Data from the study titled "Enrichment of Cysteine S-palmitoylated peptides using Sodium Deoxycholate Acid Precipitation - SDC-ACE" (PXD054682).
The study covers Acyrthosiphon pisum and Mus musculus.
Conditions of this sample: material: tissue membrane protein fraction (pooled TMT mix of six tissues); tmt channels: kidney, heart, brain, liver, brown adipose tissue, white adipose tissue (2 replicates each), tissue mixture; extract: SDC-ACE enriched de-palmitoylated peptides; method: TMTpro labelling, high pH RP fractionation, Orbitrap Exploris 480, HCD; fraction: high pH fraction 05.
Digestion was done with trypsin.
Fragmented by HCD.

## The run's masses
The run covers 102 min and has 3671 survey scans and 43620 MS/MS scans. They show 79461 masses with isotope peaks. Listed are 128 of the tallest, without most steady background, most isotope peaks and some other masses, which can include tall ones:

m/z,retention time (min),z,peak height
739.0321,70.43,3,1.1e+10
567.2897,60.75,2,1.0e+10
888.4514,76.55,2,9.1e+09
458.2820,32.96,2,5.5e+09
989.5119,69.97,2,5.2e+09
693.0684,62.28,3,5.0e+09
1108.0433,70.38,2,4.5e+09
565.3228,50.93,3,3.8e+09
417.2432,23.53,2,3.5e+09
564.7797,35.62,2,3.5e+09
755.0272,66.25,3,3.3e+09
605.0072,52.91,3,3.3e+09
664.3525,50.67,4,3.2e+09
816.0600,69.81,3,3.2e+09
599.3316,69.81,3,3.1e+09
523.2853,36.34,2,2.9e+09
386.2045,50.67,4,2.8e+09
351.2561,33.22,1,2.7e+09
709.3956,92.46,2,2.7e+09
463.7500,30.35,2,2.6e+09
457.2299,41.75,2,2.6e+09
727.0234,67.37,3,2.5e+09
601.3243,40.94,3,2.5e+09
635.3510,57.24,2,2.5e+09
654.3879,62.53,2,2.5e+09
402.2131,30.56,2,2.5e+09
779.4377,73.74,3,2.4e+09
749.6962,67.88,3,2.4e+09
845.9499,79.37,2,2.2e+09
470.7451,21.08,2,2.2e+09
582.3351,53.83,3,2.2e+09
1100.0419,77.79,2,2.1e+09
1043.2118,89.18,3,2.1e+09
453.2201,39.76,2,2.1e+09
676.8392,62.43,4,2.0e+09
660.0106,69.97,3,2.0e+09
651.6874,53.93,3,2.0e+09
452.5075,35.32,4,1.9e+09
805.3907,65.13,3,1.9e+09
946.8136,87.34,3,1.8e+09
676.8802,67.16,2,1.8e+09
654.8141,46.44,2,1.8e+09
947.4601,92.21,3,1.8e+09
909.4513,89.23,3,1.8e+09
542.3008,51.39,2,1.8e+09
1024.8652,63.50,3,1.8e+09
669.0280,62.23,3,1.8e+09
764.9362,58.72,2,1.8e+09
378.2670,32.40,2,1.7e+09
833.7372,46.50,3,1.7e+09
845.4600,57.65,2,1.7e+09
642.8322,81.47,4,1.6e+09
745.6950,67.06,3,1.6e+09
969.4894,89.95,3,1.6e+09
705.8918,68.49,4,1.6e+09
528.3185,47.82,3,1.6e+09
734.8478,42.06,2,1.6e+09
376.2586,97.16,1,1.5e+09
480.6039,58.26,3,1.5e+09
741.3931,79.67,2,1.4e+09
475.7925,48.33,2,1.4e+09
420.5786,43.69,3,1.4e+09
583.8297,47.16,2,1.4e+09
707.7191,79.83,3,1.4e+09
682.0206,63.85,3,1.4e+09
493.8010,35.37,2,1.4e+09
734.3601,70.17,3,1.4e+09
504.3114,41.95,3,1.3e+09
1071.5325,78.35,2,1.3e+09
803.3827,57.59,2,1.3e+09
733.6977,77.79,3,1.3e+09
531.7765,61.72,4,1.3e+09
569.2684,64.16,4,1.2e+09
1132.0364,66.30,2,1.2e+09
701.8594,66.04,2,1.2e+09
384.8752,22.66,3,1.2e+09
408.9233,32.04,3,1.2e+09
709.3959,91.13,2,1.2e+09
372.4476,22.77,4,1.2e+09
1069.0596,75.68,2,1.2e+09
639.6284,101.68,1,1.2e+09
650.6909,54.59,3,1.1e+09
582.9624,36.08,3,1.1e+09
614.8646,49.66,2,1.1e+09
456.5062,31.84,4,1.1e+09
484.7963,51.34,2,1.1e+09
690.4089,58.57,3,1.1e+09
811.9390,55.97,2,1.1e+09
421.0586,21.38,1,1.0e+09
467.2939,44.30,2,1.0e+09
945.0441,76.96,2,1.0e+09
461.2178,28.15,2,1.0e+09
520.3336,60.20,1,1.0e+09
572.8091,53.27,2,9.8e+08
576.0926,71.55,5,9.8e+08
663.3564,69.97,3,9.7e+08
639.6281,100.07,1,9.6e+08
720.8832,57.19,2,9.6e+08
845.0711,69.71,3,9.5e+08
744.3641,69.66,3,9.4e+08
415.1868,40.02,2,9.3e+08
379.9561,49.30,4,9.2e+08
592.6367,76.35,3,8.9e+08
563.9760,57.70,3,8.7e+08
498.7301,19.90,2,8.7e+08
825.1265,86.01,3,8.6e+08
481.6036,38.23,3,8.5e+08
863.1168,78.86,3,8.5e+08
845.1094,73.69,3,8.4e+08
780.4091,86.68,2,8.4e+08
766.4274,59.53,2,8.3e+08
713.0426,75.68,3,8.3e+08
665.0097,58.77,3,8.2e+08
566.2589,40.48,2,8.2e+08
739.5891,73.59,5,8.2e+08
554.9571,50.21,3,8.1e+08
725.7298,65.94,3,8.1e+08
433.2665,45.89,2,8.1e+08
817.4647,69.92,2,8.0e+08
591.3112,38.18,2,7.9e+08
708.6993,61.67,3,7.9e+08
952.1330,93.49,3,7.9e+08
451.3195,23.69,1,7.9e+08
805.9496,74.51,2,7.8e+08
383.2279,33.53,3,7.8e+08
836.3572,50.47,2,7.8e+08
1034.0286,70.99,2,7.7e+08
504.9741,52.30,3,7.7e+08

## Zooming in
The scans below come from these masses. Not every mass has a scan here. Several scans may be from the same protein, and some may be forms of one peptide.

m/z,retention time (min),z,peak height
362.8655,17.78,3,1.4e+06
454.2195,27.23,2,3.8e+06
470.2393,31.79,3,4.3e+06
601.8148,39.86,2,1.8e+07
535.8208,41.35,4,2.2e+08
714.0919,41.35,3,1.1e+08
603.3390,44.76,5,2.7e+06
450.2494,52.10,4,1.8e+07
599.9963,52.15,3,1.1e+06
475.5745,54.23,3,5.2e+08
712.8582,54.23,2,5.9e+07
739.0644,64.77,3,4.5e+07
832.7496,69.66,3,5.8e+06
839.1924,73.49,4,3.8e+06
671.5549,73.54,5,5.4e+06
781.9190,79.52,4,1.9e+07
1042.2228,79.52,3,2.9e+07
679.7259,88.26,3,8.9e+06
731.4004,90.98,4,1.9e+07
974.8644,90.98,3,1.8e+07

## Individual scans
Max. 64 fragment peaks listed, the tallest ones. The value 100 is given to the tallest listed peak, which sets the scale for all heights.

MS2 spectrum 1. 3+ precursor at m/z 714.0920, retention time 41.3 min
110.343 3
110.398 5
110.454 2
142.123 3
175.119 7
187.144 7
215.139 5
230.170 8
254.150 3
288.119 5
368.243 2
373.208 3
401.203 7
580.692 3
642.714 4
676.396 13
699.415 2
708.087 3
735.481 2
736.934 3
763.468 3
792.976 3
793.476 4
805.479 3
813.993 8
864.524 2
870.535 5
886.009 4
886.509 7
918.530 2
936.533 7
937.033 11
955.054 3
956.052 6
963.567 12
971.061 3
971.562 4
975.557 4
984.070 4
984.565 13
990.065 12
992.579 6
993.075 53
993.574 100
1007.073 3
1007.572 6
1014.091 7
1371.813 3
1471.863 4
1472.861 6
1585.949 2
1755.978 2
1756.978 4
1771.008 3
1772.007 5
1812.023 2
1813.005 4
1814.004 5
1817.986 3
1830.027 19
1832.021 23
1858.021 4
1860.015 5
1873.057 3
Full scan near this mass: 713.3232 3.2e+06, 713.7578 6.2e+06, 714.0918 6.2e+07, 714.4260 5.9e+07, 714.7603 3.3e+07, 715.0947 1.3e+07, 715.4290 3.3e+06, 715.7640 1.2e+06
Assignments:
* 175.119 = y1
* 187.144 = a2
* 215.139 = b2
* 254.150 = b3-H2O
* 368.243 = y3^2+
* 373.208 = a4
* 401.203 = b4
* 642.714 = y11^3+
* 676.396 = y12^3+
* 708.087 = precursor-H2O^3+
* 735.481 = y3
* 763.468 = y7^2+
* 805.479 = y8-NH3^2+
* 813.993 = y8^2+
* 864.524 = y4
* 870.535 = y9^2+
* 955.054 = y11-NH3^2+
* 963.567 = y11^2+
* 975.557 = y5-NH3
* 992.579 = y5
* 1014.091 = y12^2+
ID: ITGEITTK[+304.2071]QEQK[+304.2071]R (prob. 99%)

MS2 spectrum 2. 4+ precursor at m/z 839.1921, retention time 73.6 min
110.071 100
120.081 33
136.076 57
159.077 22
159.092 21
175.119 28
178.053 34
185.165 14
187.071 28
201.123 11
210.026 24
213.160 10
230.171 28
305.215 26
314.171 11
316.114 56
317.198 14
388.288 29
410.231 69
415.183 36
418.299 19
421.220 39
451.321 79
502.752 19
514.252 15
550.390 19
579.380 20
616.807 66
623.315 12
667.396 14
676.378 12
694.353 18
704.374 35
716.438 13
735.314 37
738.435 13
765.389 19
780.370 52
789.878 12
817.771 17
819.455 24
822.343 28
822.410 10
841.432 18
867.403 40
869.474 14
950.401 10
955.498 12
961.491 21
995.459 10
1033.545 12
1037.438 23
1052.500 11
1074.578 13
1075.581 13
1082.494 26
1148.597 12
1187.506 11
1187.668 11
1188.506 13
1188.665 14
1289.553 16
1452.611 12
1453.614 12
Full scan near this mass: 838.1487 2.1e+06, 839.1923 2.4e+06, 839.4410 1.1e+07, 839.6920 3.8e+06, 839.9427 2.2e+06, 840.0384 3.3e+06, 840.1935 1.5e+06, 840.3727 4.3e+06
Assignments:
* 110.071 = H immonium
* 120.081 = b2-NH3^2+
* 136.076 = Y immonium
* 305.215 = cleaved tag
* 421.220 = b7^2+
* 451.321 = y1
* 502.752 = b8^2+
* 550.390 = y2
* 616.807 = b10^2+
* 676.378 = a6
* 704.374 = b6
* 841.432 = b7
* 955.498 = y11^2+
ID: VRYDGIHYLDIVDC[+57.0215]K[+304.2071]SYDTGEVK[+304.2071] (prob. 90%)

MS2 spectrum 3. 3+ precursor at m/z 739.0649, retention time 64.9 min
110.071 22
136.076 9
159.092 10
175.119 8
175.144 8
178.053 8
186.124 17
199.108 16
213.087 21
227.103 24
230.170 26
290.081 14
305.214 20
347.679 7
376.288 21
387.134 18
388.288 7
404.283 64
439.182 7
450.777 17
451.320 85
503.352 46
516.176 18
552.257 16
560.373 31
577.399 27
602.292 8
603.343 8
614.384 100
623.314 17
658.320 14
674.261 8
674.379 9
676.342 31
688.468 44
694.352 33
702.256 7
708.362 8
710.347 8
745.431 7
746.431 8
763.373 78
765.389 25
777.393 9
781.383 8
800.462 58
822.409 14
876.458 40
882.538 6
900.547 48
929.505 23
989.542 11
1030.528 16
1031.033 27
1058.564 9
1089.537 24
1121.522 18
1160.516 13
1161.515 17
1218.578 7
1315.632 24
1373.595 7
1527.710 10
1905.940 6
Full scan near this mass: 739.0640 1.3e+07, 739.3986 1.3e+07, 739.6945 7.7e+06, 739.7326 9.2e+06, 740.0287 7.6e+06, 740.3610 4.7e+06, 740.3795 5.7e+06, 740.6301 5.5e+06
Assignments:
* 136.076 = Y immonium
* 159.092 = W immonium
* 305.214 = cleaved tag
* 387.134 = internal PEC[+57.0215]
* 439.182 = internal PDPE
* 450.777 = b6^2+
* 451.320 = y1
* 516.176 = internal PEC[+57.0215]E
* 614.384 = y2
* 658.320 = y7^2+
* 688.468 = b4
* 702.256 = internal PEC[+57.0215]EW
* 708.362 = b10^2+
* 800.462 = y3
* 882.538 = b6-H2O
* 900.547 = b6
* 929.505 = y4
* 1058.564 = y12^2+
* 1089.537 = y5
* 1218.578 = y6
* 1315.632 = y7
* 1527.710 = y9
ID: VVGK[+304.2071]PDPEC[+57.0215]EWYK[+304.2071] (prob. 99%)

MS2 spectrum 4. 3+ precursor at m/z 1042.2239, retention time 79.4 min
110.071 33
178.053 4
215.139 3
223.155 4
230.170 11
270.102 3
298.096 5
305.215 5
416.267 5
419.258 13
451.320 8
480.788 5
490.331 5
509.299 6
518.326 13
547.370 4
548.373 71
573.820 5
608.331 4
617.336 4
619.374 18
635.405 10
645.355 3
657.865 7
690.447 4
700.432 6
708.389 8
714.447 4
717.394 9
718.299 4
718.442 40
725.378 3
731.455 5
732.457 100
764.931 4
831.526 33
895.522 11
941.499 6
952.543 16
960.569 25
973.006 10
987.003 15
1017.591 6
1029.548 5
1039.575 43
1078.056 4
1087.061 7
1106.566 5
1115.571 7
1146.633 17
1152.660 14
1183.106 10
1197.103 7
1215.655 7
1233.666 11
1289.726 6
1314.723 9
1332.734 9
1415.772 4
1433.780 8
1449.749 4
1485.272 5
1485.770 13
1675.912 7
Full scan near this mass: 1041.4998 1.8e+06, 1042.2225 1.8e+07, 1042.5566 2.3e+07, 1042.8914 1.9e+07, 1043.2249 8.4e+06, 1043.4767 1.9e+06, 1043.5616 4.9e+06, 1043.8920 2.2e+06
Assignments:
* 110.071 = H immonium
* 215.139 = internal TL
* 270.102 = internal C[+57.0215]H-CO
* 298.096 = internal C[+57.0215]H
* 305.215 = cleaved tag
* 419.258 = b1
* 451.320 = y1
* 490.331 = a2
* 518.326 = b2
* 548.373 = y2
* 619.374 = b3
* 635.405 = y3
* 690.447 = a4
* 700.432 = b4-H2O
* 714.447 = y4-H2O
* 718.442 = b4
* 725.378 = y10^2+
* 732.457 = y4
* 831.526 = b5
* 895.522 = y5
* 952.543 = y6
* 960.569 = b6
* 987.003 = b15^2+
* 1017.591 = b7
* 1039.575 = y7
* 1078.056 = b17-H2O^2+
* 1087.061 = b17^2+
* 1106.566 = b18-H2O^2+
* 1115.571 = b18^2+
* 1146.633 = b8
* 1152.660 = y8
* 1197.103 = b19^2+
* 1215.655 = b9-H2O
* 1233.666 = b9
* 1289.726 = y9
* 1314.723 = b10-H2O
* 1332.734 = b10
* 1415.772 = b11-H2O
* 1433.780 = b11
* 1449.749 = y10
* 1675.912 = b13
ID: [+304.2071]-NVTVIEGESVTLEC[+57.0215]HISGYPSPK[+304.2071] (prob. 99%)

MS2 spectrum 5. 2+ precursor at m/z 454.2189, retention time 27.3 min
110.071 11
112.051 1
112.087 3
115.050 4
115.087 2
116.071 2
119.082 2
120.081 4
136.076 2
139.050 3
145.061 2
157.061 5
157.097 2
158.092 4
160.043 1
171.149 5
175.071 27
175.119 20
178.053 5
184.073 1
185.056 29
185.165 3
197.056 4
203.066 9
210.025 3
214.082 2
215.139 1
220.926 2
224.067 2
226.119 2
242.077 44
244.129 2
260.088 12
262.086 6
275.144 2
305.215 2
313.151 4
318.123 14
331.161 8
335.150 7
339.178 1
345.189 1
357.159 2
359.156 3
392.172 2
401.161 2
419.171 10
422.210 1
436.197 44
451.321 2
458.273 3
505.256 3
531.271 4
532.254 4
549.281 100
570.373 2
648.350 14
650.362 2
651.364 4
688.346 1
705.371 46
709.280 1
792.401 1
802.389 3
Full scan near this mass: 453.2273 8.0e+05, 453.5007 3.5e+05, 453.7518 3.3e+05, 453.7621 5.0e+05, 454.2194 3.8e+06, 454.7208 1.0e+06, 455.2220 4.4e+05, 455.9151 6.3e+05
Assignments:
* 112.087 = R-NH3 immonium
* 145.061 = internal SG
* 157.097 = internal GV
* 158.092 = y1-NH3
* 175.071 = a2
* 175.119 = y1
* 185.056 = b2-H2O
* 203.066 = b2
* 215.139 = internal IT
* 226.119 = internal SGV-H2O
* 242.077 = b3-H2O
* 244.129 = internal SGV
* 260.088 = b3
* 262.086 = internal TC[+57.0215]
* 275.144 = y4^2+
* 318.123 = y2-NH3
* 331.161 = a4
* 335.150 = y2
* 359.156 = b4
* 419.171 = y3-NH3
* 436.197 = y3
* 531.271 = y4-H2O
* 532.254 = y4-NH3
* 549.281 = y4
* 648.350 = y5
* 688.346 = y6-NH3
* 705.371 = y6
* 792.401 = y7
ID: DSGVITC[+57.0215]R (prob. 99%)

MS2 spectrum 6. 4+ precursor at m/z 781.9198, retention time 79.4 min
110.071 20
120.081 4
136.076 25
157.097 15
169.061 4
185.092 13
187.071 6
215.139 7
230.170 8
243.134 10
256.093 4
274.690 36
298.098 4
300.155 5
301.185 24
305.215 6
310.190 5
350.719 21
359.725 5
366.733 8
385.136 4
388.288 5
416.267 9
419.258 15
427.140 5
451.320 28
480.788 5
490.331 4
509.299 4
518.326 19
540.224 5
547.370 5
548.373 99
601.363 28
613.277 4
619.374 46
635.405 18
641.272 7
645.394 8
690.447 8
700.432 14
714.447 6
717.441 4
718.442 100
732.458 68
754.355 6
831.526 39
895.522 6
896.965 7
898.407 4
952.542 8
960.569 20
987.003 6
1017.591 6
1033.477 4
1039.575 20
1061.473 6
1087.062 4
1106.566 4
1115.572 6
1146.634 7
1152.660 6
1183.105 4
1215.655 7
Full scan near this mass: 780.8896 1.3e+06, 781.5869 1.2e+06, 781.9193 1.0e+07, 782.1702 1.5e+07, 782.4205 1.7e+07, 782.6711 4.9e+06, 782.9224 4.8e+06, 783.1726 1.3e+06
Same neutral mass as scan 4, in a different charge state and at about the same time. Shared peaks include scan 4's y1, y2, y3, y4, y5, y6, y7 and y8.
Assignments:
* 110.071 = H immonium
* 136.076 = Y immonium
* 157.097 = internal PS-CO
* 169.061 = internal EG-H2O
* 185.092 = internal PS
* 187.071 = internal EG
* 215.139 = internal TL
* 243.134 = internal IE
* 274.690 = y2^2+
* 298.098 = internal C[+57.0215]H
* 300.155 = internal IEG
* 305.215 = cleaved tag
* 366.733 = y4^2+
* 419.258 = b1
* 427.140 = internal EC[+57.0215]H
* 451.320 = y1
* 490.331 = a2
* 518.326 = b2
* 540.224 = internal LEC[+57.0215]H
* 548.373 = y2
* 601.363 = b3-H2O
* 619.374 = b3
* 635.405 = y3
* 690.447 = a4
* 700.432 = b4-H2O
* 714.447 = y4-H2O
* 718.442 = b4
* 732.458 = y4
* 831.526 = b5
* 895.522 = y5
* 896.965 = y13^2+
* 952.542 = y6
* 960.569 = b6
* 987.003 = b15^2+
* 1017.591 = b7
* 1039.575 = y7
* 1087.062 = b17^2+
* 1106.566 = b18-H2O^2+
* 1115.572 = b18^2+
* 1146.634 = b8
* 1152.660 = y8
* 1215.655 = b9-H2O
ID: [+304.2071]-NVTVIEGESVTLEC[+57.0215]HISGYPSPK[+304.2071] (prob. 99%)

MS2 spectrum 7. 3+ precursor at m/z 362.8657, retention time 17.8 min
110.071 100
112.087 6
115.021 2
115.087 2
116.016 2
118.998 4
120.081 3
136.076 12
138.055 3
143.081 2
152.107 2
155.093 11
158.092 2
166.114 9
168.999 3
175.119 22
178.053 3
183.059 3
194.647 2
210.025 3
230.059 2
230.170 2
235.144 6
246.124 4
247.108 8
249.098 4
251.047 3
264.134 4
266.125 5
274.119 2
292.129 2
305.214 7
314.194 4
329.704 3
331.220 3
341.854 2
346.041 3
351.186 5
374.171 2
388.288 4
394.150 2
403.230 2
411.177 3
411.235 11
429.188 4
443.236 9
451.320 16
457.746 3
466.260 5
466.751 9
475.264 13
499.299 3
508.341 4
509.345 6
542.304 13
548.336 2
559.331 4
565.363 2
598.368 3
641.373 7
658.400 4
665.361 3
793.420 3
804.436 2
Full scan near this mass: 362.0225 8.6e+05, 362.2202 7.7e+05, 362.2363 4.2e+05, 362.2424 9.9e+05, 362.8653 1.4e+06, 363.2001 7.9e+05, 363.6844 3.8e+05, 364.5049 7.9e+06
Assignments:
* 110.071 = H immonium
* 112.087 = R-NH3 immonium
* 136.076 = Y immonium
* 158.092 = y1-NH3
* 166.114 = y2^2+
* 175.119 = y1
* 249.098 = b2-NH3
* 264.134 = internal QY-CO
* 266.125 = b2
* 292.129 = internal QY
* 314.194 = y2-NH3
* 329.704 = y5^2+
* 331.220 = y2
* 411.177 = b3-H2O
* 411.235 = y6^2+
* 429.188 = b3
* 443.236 = y3-NH3
* 466.260 = y7-H2O^2+
* 466.751 = y7-NH3^2+
* 475.264 = y7^2+
* 542.304 = y4-NH3
* 559.331 = y4
* 641.373 = y5-NH3
* 658.400 = y5
* 804.436 = y6-NH3
ID: HQYVVERR (prob. 99%)

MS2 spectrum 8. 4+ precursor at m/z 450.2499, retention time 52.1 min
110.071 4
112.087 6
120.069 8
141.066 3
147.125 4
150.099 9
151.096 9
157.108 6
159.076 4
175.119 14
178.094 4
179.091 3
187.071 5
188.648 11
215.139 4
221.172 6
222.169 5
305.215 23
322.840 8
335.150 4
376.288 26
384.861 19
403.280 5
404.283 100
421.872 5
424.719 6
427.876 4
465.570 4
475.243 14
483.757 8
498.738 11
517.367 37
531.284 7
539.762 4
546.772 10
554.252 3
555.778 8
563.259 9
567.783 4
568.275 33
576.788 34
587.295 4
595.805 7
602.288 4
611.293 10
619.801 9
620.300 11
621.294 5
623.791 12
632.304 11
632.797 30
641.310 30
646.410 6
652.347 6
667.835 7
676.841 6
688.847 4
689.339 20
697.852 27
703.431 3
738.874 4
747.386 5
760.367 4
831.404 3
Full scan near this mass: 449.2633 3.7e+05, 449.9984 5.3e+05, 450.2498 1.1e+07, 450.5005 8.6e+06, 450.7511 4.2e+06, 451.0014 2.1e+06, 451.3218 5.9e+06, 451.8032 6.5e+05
Assignments:
* 112.087 = R-NH3 immonium
* 157.108 = y1-H2O
* 159.076 = internal EG-CO
* 175.119 = y1
* 187.071 = internal EG
* 305.215 = cleaved tag
* 322.840 = y7^3+
* 335.150 = y2
* 376.288 = a1
* 384.861 = y9^3+
* 404.283 = b1
* 424.719 = y6-NH3^2+
* 427.876 = y10^3+
* 465.570 = y11^3+
* 475.243 = y7-NH3^2+
* 483.757 = y7^2+
* 517.367 = b2
* 539.762 = y8-NH3^2+
* 567.783 = y9-H2O^2+
* 568.275 = y9-NH3^2+
* 576.788 = y9^2+
* 621.294 = y4-NH3
* 632.304 = y10-H2O^2+
* 632.797 = y10-NH3^2+
* 641.310 = y10^2+
* 646.410 = b3
* 688.847 = y11-H2O^2+
* 689.339 = y11-NH3^2+
* 697.852 = y11^2+
* 703.431 = b4
ID: [+304.2071]-VLEGETARFRC[+57.0215]R (prob. 99%)

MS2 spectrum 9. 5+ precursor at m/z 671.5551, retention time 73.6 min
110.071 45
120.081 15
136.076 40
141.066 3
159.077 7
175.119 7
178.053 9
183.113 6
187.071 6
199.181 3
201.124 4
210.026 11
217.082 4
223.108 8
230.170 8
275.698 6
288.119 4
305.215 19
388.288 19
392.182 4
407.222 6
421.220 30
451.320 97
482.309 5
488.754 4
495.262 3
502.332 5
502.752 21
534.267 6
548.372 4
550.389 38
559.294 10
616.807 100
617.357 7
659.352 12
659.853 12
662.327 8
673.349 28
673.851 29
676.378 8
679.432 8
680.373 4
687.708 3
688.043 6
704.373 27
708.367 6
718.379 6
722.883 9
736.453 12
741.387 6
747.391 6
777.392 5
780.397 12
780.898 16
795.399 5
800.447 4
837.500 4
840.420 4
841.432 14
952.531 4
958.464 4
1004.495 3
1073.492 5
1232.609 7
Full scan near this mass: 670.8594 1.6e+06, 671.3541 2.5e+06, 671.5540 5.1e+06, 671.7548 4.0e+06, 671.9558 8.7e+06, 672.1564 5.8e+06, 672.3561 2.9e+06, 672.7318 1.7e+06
Same neutral mass as scan 2, in a different charge state and at about the same time. The peaks in common include scan 2's b6, b7, b7^2+, b8^2+, b10^2+, y1 and y2.
Assignments:
* 110.071 = H immonium
* 120.081 = b2-NH3^2+
* 136.076 = Y immonium
* 141.066 = internal TG-H2O
* 159.077 = internal TG
* 187.071 = internal GE
* 217.082 = internal DT
* 275.698 = y2^2+
* 288.119 = internal TGE
* 305.215 = cleaved tag
* 392.182 = internal YLD
* 421.220 = b7^2+
* 451.320 = y1
* 502.752 = b8^2+
* 534.267 = b4
* 550.389 = y2
* 559.294 = b9^2+
* 616.807 = b10^2+
* 673.349 = b11^2+
* 673.851 = b11^2+ M+1
* 676.378 = a6
* 679.432 = y3
* 680.373 = internal C[+57.0215]K[+304.2071]S
* 704.373 = b6
* 708.367 = internal DC[+57.0215]K[+304.2071]
* 722.883 = b12^2+
* 736.453 = y4
* 780.397 = b13^2+
* 780.898 = b13^2+ M+1
* 795.399 = internal DC[+57.0215]K[+304.2071]S
* 837.500 = y5
* 841.432 = b7
* 952.531 = y6
* 1004.495 = b8
* 1232.609 = b10
ID: VRYDGIHYLDIVDC[+57.0215]K[+304.2071]SYDTGEVK[+304.2071] (prob. 99%)

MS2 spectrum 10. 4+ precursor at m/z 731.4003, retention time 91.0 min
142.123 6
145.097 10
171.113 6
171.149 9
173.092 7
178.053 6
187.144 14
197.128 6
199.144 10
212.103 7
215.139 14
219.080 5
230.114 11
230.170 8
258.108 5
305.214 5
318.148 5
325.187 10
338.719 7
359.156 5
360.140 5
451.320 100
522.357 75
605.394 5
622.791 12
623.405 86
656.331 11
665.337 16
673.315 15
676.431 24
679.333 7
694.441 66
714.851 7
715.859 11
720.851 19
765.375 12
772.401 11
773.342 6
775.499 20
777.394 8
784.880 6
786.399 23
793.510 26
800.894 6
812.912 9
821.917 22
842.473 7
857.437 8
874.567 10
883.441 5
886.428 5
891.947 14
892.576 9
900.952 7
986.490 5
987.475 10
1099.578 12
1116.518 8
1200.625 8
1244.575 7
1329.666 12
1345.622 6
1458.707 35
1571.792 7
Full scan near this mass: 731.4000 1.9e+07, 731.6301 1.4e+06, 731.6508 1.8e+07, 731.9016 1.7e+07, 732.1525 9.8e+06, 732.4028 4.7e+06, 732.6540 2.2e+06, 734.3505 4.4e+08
Assignments:
* 145.097 = internal AT-CO
* 171.113 = internal VA
* 171.149 = internal VV-CO
* 173.092 = internal AT
* 187.144 = a2
* 197.128 = b2-H2O
* 199.144 = internal VV
* 212.103 = internal TQ-H2O
* 215.139 = b2
* 219.080 = internal SM
* 230.114 = internal TQ
* 258.108 = internal QE
* 305.214 = cleaved tag
* 318.148 = internal SMV
* 325.187 = b3-H2O
* 338.719 = y4-H2O^2+
* 359.156 = internal TQE
* 360.140 = internal ETE
* 451.320 = y1
* 522.357 = y2
* 605.394 = y3-H2O
* 623.405 = y3
* 656.331 = b11-H2O^2+
* 665.337 = b11^2+
* 676.431 = y4-H2O
* 694.441 = y4
* 720.851 = b12-H2O^2+
* 775.499 = y5-H2O
* 777.394 = b13-H2O^2+
* 786.399 = b13^2+
* 793.510 = y5
* 812.912 = b14-H2O^2+
* 821.917 = b14^2+
* 842.473 = b7
* 857.437 = b15^2+
* 874.567 = y6-H2O
* 891.947 = b16-H2O^2+
* 892.576 = y6
* 900.952 = b16^2+
* 1099.578 = b9
* 1200.625 = b10
* 1329.666 = b11
* 1458.707 = b12
* 1571.792 = b13
ID: ITQETIRQETEEIAASMVVVATAK[+304.2071] (prob. 99%)

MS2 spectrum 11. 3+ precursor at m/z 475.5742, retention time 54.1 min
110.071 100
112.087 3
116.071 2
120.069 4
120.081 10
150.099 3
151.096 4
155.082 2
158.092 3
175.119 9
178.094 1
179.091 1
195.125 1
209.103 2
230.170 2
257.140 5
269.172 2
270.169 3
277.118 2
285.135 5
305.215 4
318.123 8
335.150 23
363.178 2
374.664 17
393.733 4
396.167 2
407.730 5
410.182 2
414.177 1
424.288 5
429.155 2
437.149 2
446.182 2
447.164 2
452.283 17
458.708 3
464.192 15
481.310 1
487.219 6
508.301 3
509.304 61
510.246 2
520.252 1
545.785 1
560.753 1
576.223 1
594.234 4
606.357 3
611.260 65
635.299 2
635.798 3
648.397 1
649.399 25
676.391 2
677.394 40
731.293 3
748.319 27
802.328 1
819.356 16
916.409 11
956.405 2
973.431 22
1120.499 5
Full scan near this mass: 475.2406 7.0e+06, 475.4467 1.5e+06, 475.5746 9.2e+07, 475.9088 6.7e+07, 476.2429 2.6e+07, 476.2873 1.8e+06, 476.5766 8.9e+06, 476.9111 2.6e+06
Assignments:
* 110.071 = H immonium
* 112.087 = R-NH3 immonium
* 120.081 = F immonium
* 155.082 = internal GP
* 158.092 = y1-NH3
* 175.119 = y1
* 209.103 = internal AH
* 257.140 = internal HF-CO
* 277.118 = internal FE
* 285.135 = internal HF
* 305.215 = cleaved tag
* 318.123 = y2-NH3
* 335.150 = y2
* 363.178 = internal GPAH
* 374.664 = y5^2+
* 396.167 = internal HFE-H2O
* 407.730 = b5^2+
* 410.182 = y6^2+
* 414.177 = internal HFE
* 424.288 = a1
* 437.149 = internal FEC[+57.0215]
* 446.182 = y3-H2O
* 447.164 = y3-NH3
* 452.283 = b1
* 458.708 = y7^2+
* 464.192 = y3
* 481.310 = a2
* 487.219 = y8^2+
* 509.304 = b2
* 545.785 = b7^2+
* 594.234 = y4-NH3
* 606.357 = b3
* 611.260 = y4
* 649.399 = a4
* 677.394 = b4
* 731.293 = y5-NH3
* 748.319 = y5
* 802.328 = y6-NH3
* 819.356 = y6
* 916.409 = y7
* 956.405 = y8-NH3
* 973.431 = y8
ID: [+304.2071]-FGPAHFEC[+57.0215]R (prob. 99%)

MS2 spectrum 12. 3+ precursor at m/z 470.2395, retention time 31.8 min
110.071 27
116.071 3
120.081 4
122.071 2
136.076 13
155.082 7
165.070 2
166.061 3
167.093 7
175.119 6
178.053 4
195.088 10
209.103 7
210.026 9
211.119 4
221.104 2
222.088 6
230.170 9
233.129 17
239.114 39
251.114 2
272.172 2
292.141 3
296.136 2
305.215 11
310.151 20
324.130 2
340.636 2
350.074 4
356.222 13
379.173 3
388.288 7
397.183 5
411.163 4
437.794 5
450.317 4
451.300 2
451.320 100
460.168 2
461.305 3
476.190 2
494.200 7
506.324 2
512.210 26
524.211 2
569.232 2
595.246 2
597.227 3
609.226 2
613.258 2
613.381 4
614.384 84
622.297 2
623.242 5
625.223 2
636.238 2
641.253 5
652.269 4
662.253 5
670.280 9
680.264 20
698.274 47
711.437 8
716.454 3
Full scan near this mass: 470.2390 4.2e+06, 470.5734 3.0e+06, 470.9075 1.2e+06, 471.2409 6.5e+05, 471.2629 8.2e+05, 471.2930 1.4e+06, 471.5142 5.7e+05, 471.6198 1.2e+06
Assignments:
* 110.071 = H immonium
* 136.076 = Y immonium
* 155.082 = internal GP
* 209.103 = internal HA
* 211.119 = a2
* 221.104 = b2-H2O
* 239.114 = b2
* 292.141 = b3-H2O
* 296.136 = internal HAS
* 305.215 = cleaved tag
* 310.151 = b3
* 340.636 = b7-H2O^2+
* 356.222 = y3^2+
* 379.173 = b4-H2O
* 397.183 = b4
* 411.163 = internal HASD
* 451.320 = y1
* 494.200 = b5-H2O
* 512.210 = b5
* 613.258 = a6
* 614.384 = y2
* 623.242 = b6-H2O
* 641.253 = b6
* 670.280 = a7
* 680.264 = b7-H2O
* 698.274 = b7
* 711.437 = y3
ID: THASDEGPYK[+304.2071] (prob. 99%)

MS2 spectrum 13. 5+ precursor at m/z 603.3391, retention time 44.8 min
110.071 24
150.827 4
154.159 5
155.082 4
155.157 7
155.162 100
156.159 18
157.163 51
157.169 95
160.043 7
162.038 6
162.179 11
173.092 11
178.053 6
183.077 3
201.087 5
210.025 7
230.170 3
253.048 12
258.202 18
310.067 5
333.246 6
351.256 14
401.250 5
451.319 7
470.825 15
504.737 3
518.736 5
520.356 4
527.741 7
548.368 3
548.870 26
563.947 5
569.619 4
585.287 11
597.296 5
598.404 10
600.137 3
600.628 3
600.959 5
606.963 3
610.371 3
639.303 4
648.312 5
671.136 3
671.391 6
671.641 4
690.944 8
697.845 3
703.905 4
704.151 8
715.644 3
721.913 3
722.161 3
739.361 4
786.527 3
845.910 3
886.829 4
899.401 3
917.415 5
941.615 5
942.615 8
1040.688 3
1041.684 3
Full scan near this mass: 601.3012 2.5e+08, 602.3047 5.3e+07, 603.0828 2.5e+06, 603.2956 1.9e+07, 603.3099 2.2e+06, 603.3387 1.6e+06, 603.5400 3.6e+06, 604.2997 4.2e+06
Assignments:
* 110.071 = H immonium
* 173.092 = a2
* 183.077 = b2-H2O
* 201.087 = b2
* 451.319 = y1
* 470.825 = y3^2+
* 518.736 = b9-H2O^2+
* 520.356 = y4^2+
* 527.741 = b9^2+
* 548.870 = y5^2+
* 563.947 = b15^3+
* 598.404 = y6^2+
* 639.303 = b11-H2O^2+
* 648.312 = b11^2+
* 690.944 = y8^2+
* 697.845 = b12^2+
* 739.361 = b13-H2O^2+
* 899.401 = b8-H2O
* 917.415 = b8
ID: EAMATRQEHIQVTHGQVGVGK[+304.2071]K[+304.2071] (prob. 99%)

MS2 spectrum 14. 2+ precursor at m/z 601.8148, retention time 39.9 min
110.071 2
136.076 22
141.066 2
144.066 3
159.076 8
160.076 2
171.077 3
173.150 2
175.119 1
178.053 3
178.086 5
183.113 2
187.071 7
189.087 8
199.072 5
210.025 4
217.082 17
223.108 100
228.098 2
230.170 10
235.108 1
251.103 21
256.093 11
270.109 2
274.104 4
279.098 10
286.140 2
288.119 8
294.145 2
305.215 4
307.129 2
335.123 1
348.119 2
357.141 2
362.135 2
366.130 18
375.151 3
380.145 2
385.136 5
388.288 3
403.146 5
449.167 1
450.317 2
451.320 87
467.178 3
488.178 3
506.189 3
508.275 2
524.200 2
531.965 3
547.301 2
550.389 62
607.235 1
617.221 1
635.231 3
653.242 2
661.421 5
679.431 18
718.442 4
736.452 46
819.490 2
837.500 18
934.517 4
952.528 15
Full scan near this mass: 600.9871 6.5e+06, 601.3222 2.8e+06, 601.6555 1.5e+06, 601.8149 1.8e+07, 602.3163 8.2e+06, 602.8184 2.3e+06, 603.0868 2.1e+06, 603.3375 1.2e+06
Against scan 9, the neutral mass is about 2151.12 Da lighter. Shared peaks include scan 9's y1, y2, y3, y4, y5 and y6.
Assignments:
* 136.076 = Y immonium
* 141.066 = internal TG-H2O
* 159.076 = internal TG
* 187.071 = internal GE
* 189.087 = internal DT-CO
* 199.072 = internal DT-H2O
* 217.082 = internal DT
* 223.108 = a2
* 251.103 = b2
* 256.093 = internal DTG-H2O
* 270.109 = internal TGE-H2O
* 274.104 = internal DTG
* 279.098 = internal YD
* 286.140 = internal GEV
* 288.119 = internal TGE
* 305.215 = cleaved tag
* 348.119 = b3-H2O
* 362.135 = internal YDT-H2O
* 366.130 = b3
* 380.145 = internal YDT
* 403.146 = internal DTGE
* 449.167 = b4-H2O
* 451.320 = y1
* 467.178 = b4
* 506.189 = b5-H2O
* 524.200 = b5
* 550.389 = y2
* 635.231 = b6-H2O
* 653.242 = b6
* 661.421 = y3-H2O
* 679.431 = y3
* 718.442 = y4-H2O
* 736.452 = y4
* 819.490 = y5-H2O
* 837.500 = y5
* 934.517 = y6-H2O
* 952.528 = y6
ID: SYDTGEVK[+304.2071] (prob. 99%)

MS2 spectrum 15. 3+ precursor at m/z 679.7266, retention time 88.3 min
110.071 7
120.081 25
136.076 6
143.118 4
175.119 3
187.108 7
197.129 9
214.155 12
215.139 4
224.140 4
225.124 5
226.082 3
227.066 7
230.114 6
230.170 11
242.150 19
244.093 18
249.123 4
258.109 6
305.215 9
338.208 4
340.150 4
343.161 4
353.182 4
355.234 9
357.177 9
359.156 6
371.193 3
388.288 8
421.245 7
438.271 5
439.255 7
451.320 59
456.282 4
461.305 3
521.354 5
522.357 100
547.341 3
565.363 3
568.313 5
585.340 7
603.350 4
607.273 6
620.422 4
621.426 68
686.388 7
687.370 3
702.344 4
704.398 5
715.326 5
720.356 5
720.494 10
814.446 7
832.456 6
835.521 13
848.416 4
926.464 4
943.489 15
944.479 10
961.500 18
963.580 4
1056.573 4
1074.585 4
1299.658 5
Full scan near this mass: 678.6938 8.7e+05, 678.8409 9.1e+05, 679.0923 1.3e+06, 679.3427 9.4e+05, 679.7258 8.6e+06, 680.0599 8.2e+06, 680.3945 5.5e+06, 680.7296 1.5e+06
Assignments:
* 120.081 = F immonium
* 197.129 = internal IT-H2O
* 214.155 = a2
* 215.139 = internal IT
* 224.140 = b2-H2O
* 225.124 = b2-NH3
* 230.114 = internal TQ
* 242.150 = b2
* 244.093 = internal QD
* 249.123 = internal TF
* 258.109 = internal QE
* 305.215 = cleaved tag
* 338.208 = b3-NH3
* 343.161 = internal QDV
* 353.182 = internal QEL-H2O
* 355.234 = b3
* 357.177 = internal LQD
* 359.156 = internal TQE
* 371.193 = internal QEL
* 438.271 = b4-H2O
* 439.255 = b4-NH3
* 451.320 = y1
* 456.282 = b4
* 522.357 = y2
* 585.340 = b5-H2O
* 603.350 = b5
* 621.426 = y3
* 686.388 = b6-H2O
* 687.370 = b6-NH3
* 704.398 = b6
* 720.494 = y4
* 814.446 = b7-H2O
* 832.456 = b7
* 835.521 = y5
* 943.489 = b8-H2O
* 944.479 = b8-NH3
* 961.500 = b8
* 963.580 = y6
* 1056.573 = b9-H2O
* 1074.585 = b9
* 1299.658 = b11-H2O
ID: QLITFTQELQDVVAK[+304.2071] (prob. 99%)

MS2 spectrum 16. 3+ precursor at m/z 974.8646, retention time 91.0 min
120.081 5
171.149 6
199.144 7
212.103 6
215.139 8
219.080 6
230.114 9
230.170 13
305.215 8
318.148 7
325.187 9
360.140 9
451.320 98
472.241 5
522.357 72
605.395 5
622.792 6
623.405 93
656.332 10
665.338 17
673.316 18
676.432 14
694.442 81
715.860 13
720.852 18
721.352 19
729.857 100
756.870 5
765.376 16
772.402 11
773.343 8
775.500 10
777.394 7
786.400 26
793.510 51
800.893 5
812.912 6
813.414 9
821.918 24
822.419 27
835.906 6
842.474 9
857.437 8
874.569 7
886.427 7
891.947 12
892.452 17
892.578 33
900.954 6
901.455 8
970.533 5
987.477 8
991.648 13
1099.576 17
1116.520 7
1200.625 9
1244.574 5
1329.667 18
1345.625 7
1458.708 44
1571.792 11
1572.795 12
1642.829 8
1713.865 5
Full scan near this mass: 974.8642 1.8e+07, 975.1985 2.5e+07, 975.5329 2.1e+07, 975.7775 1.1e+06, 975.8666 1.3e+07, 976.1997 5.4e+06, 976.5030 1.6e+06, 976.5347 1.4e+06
Same neutral mass as scan 10, at another charge and at about the same time. The peaks in common include that scan's b15^2+, b16^2+, y1, y2, y3, y4, y5 and y6.
Assignments:
* 171.149 = internal VV-CO
* 199.144 = internal VV
* 212.103 = internal TQ-H2O
* 215.139 = b2
* 219.080 = internal SM
* 230.114 = internal TQ
* 305.215 = cleaved tag
* 318.148 = internal SMV
* 325.187 = b3-H2O
* 360.140 = internal ETE
* 451.320 = y1
* 472.241 = b4
* 522.357 = y2
* 605.395 = y3-H2O
* 623.405 = y3
* 656.332 = b11-H2O^2+
* 665.338 = b11^2+
* 676.432 = y4-H2O
* 694.442 = y4
* 720.852 = b12-H2O^2+
* 721.352 = b12-H2O^2+ M+1
* 729.857 = b12^2+
* 775.500 = y5-H2O
* 777.394 = b13-H2O^2+
* 786.400 = b13^2+
* 793.510 = y5
* 812.912 = b14-H2O^2+
* 813.414 = b14-H2O^2+ M+1
* 821.918 = b14^2+
* 822.419 = b14^2+ M+1
* 842.474 = b7
* 857.437 = b15^2+
* 874.569 = y6-H2O
* 891.947 = b16-H2O^2+
* 892.452 = b16-H2O^2+ M+1
* 892.578 = y6
* 900.954 = b16^2+
* 901.455 = b16^2+ M+1
* 970.533 = b8
* 991.648 = y7
* 1099.576 = b9
* 1200.625 = b10
* 1329.667 = b11
* 1458.708 = b12
* 1571.792 = b13
* 1572.795 = b13 M+1
* 1642.829 = b14
* 1713.865 = b15
ID: ITQETIRQETEEIAASMVVVATAK[+304.2071] (prob. 99%)

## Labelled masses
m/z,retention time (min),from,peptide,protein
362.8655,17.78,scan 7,HQYVVERR,Ttn
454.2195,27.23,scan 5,DSGVITC[+57.0215]R,Ttn
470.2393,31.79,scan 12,THASDEGPYK[+304.2071],Ttn
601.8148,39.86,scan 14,SYDTGEVK[+304.2071],Ttn
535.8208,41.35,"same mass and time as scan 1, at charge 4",ITGEITTK[+304.2071]QEQK[+304.2071]R,Ttn
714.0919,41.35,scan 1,ITGEITTK[+304.2071]QEQK[+304.2071]R,Ttn
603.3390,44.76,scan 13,EAMATRQEHIQVTHGQVGVGK[+304.2071]K[+304.2071],Ttn
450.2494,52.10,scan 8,[+304.2071]-VLEGETARFRC[+57.0215]R,Ttn
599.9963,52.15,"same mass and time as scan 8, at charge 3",[+304.2071]-VLEGETARFRC[+57.0215]R,Ttn
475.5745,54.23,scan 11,[+304.2071]-FGPAHFEC[+57.0215]R,Ttn
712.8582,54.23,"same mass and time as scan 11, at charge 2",[+304.2071]-FGPAHFEC[+57.0215]R,Ttn
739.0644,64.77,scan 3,VVGK[+304.2071]PDPEC[+57.0215]EWYK[+304.2071],Ttn
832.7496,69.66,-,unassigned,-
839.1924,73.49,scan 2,VRYDGIHYLDIVDC[+57.0215]K[+304.2071]SYDTGEVK[+304.2071],Ttn
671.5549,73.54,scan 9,VRYDGIHYLDIVDC[+57.0215]K[+304.2071]SYDTGEVK[+304.2071],Ttn
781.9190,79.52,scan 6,[+304.2071]-NVTVIEGESVTLEC[+57.0215]HISGYPSPK[+304.2071],Ttn
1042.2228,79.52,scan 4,[+304.2071]-NVTVIEGESVTLEC[+57.0215]HISGYPSPK[+304.2071],Ttn
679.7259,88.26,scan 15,QLITFTQELQDVVAK[+304.2071],Ttn
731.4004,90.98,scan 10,ITQETIRQETEEIAASMVVVATAK[+304.2071],Ttn
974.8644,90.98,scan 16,ITQETIRQETEEIAASMVVVATAK[+304.2071],Ttn

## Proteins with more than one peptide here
- Scans 1, 2, 3, 4, 5, 6, 7, 8, 9, 10, 11, 12, 13, 14, 15 and 16: 13 peptides of Titin (Ttn, A2ASS6). These scans cover residues 538-574, 678-699, 954-976, 1723-1731, 1777-1784, 1858-1869, 1895-1917, 2107-2119, 2178-2192, 2513-2522 and 3200-3207 of its 35213 residues.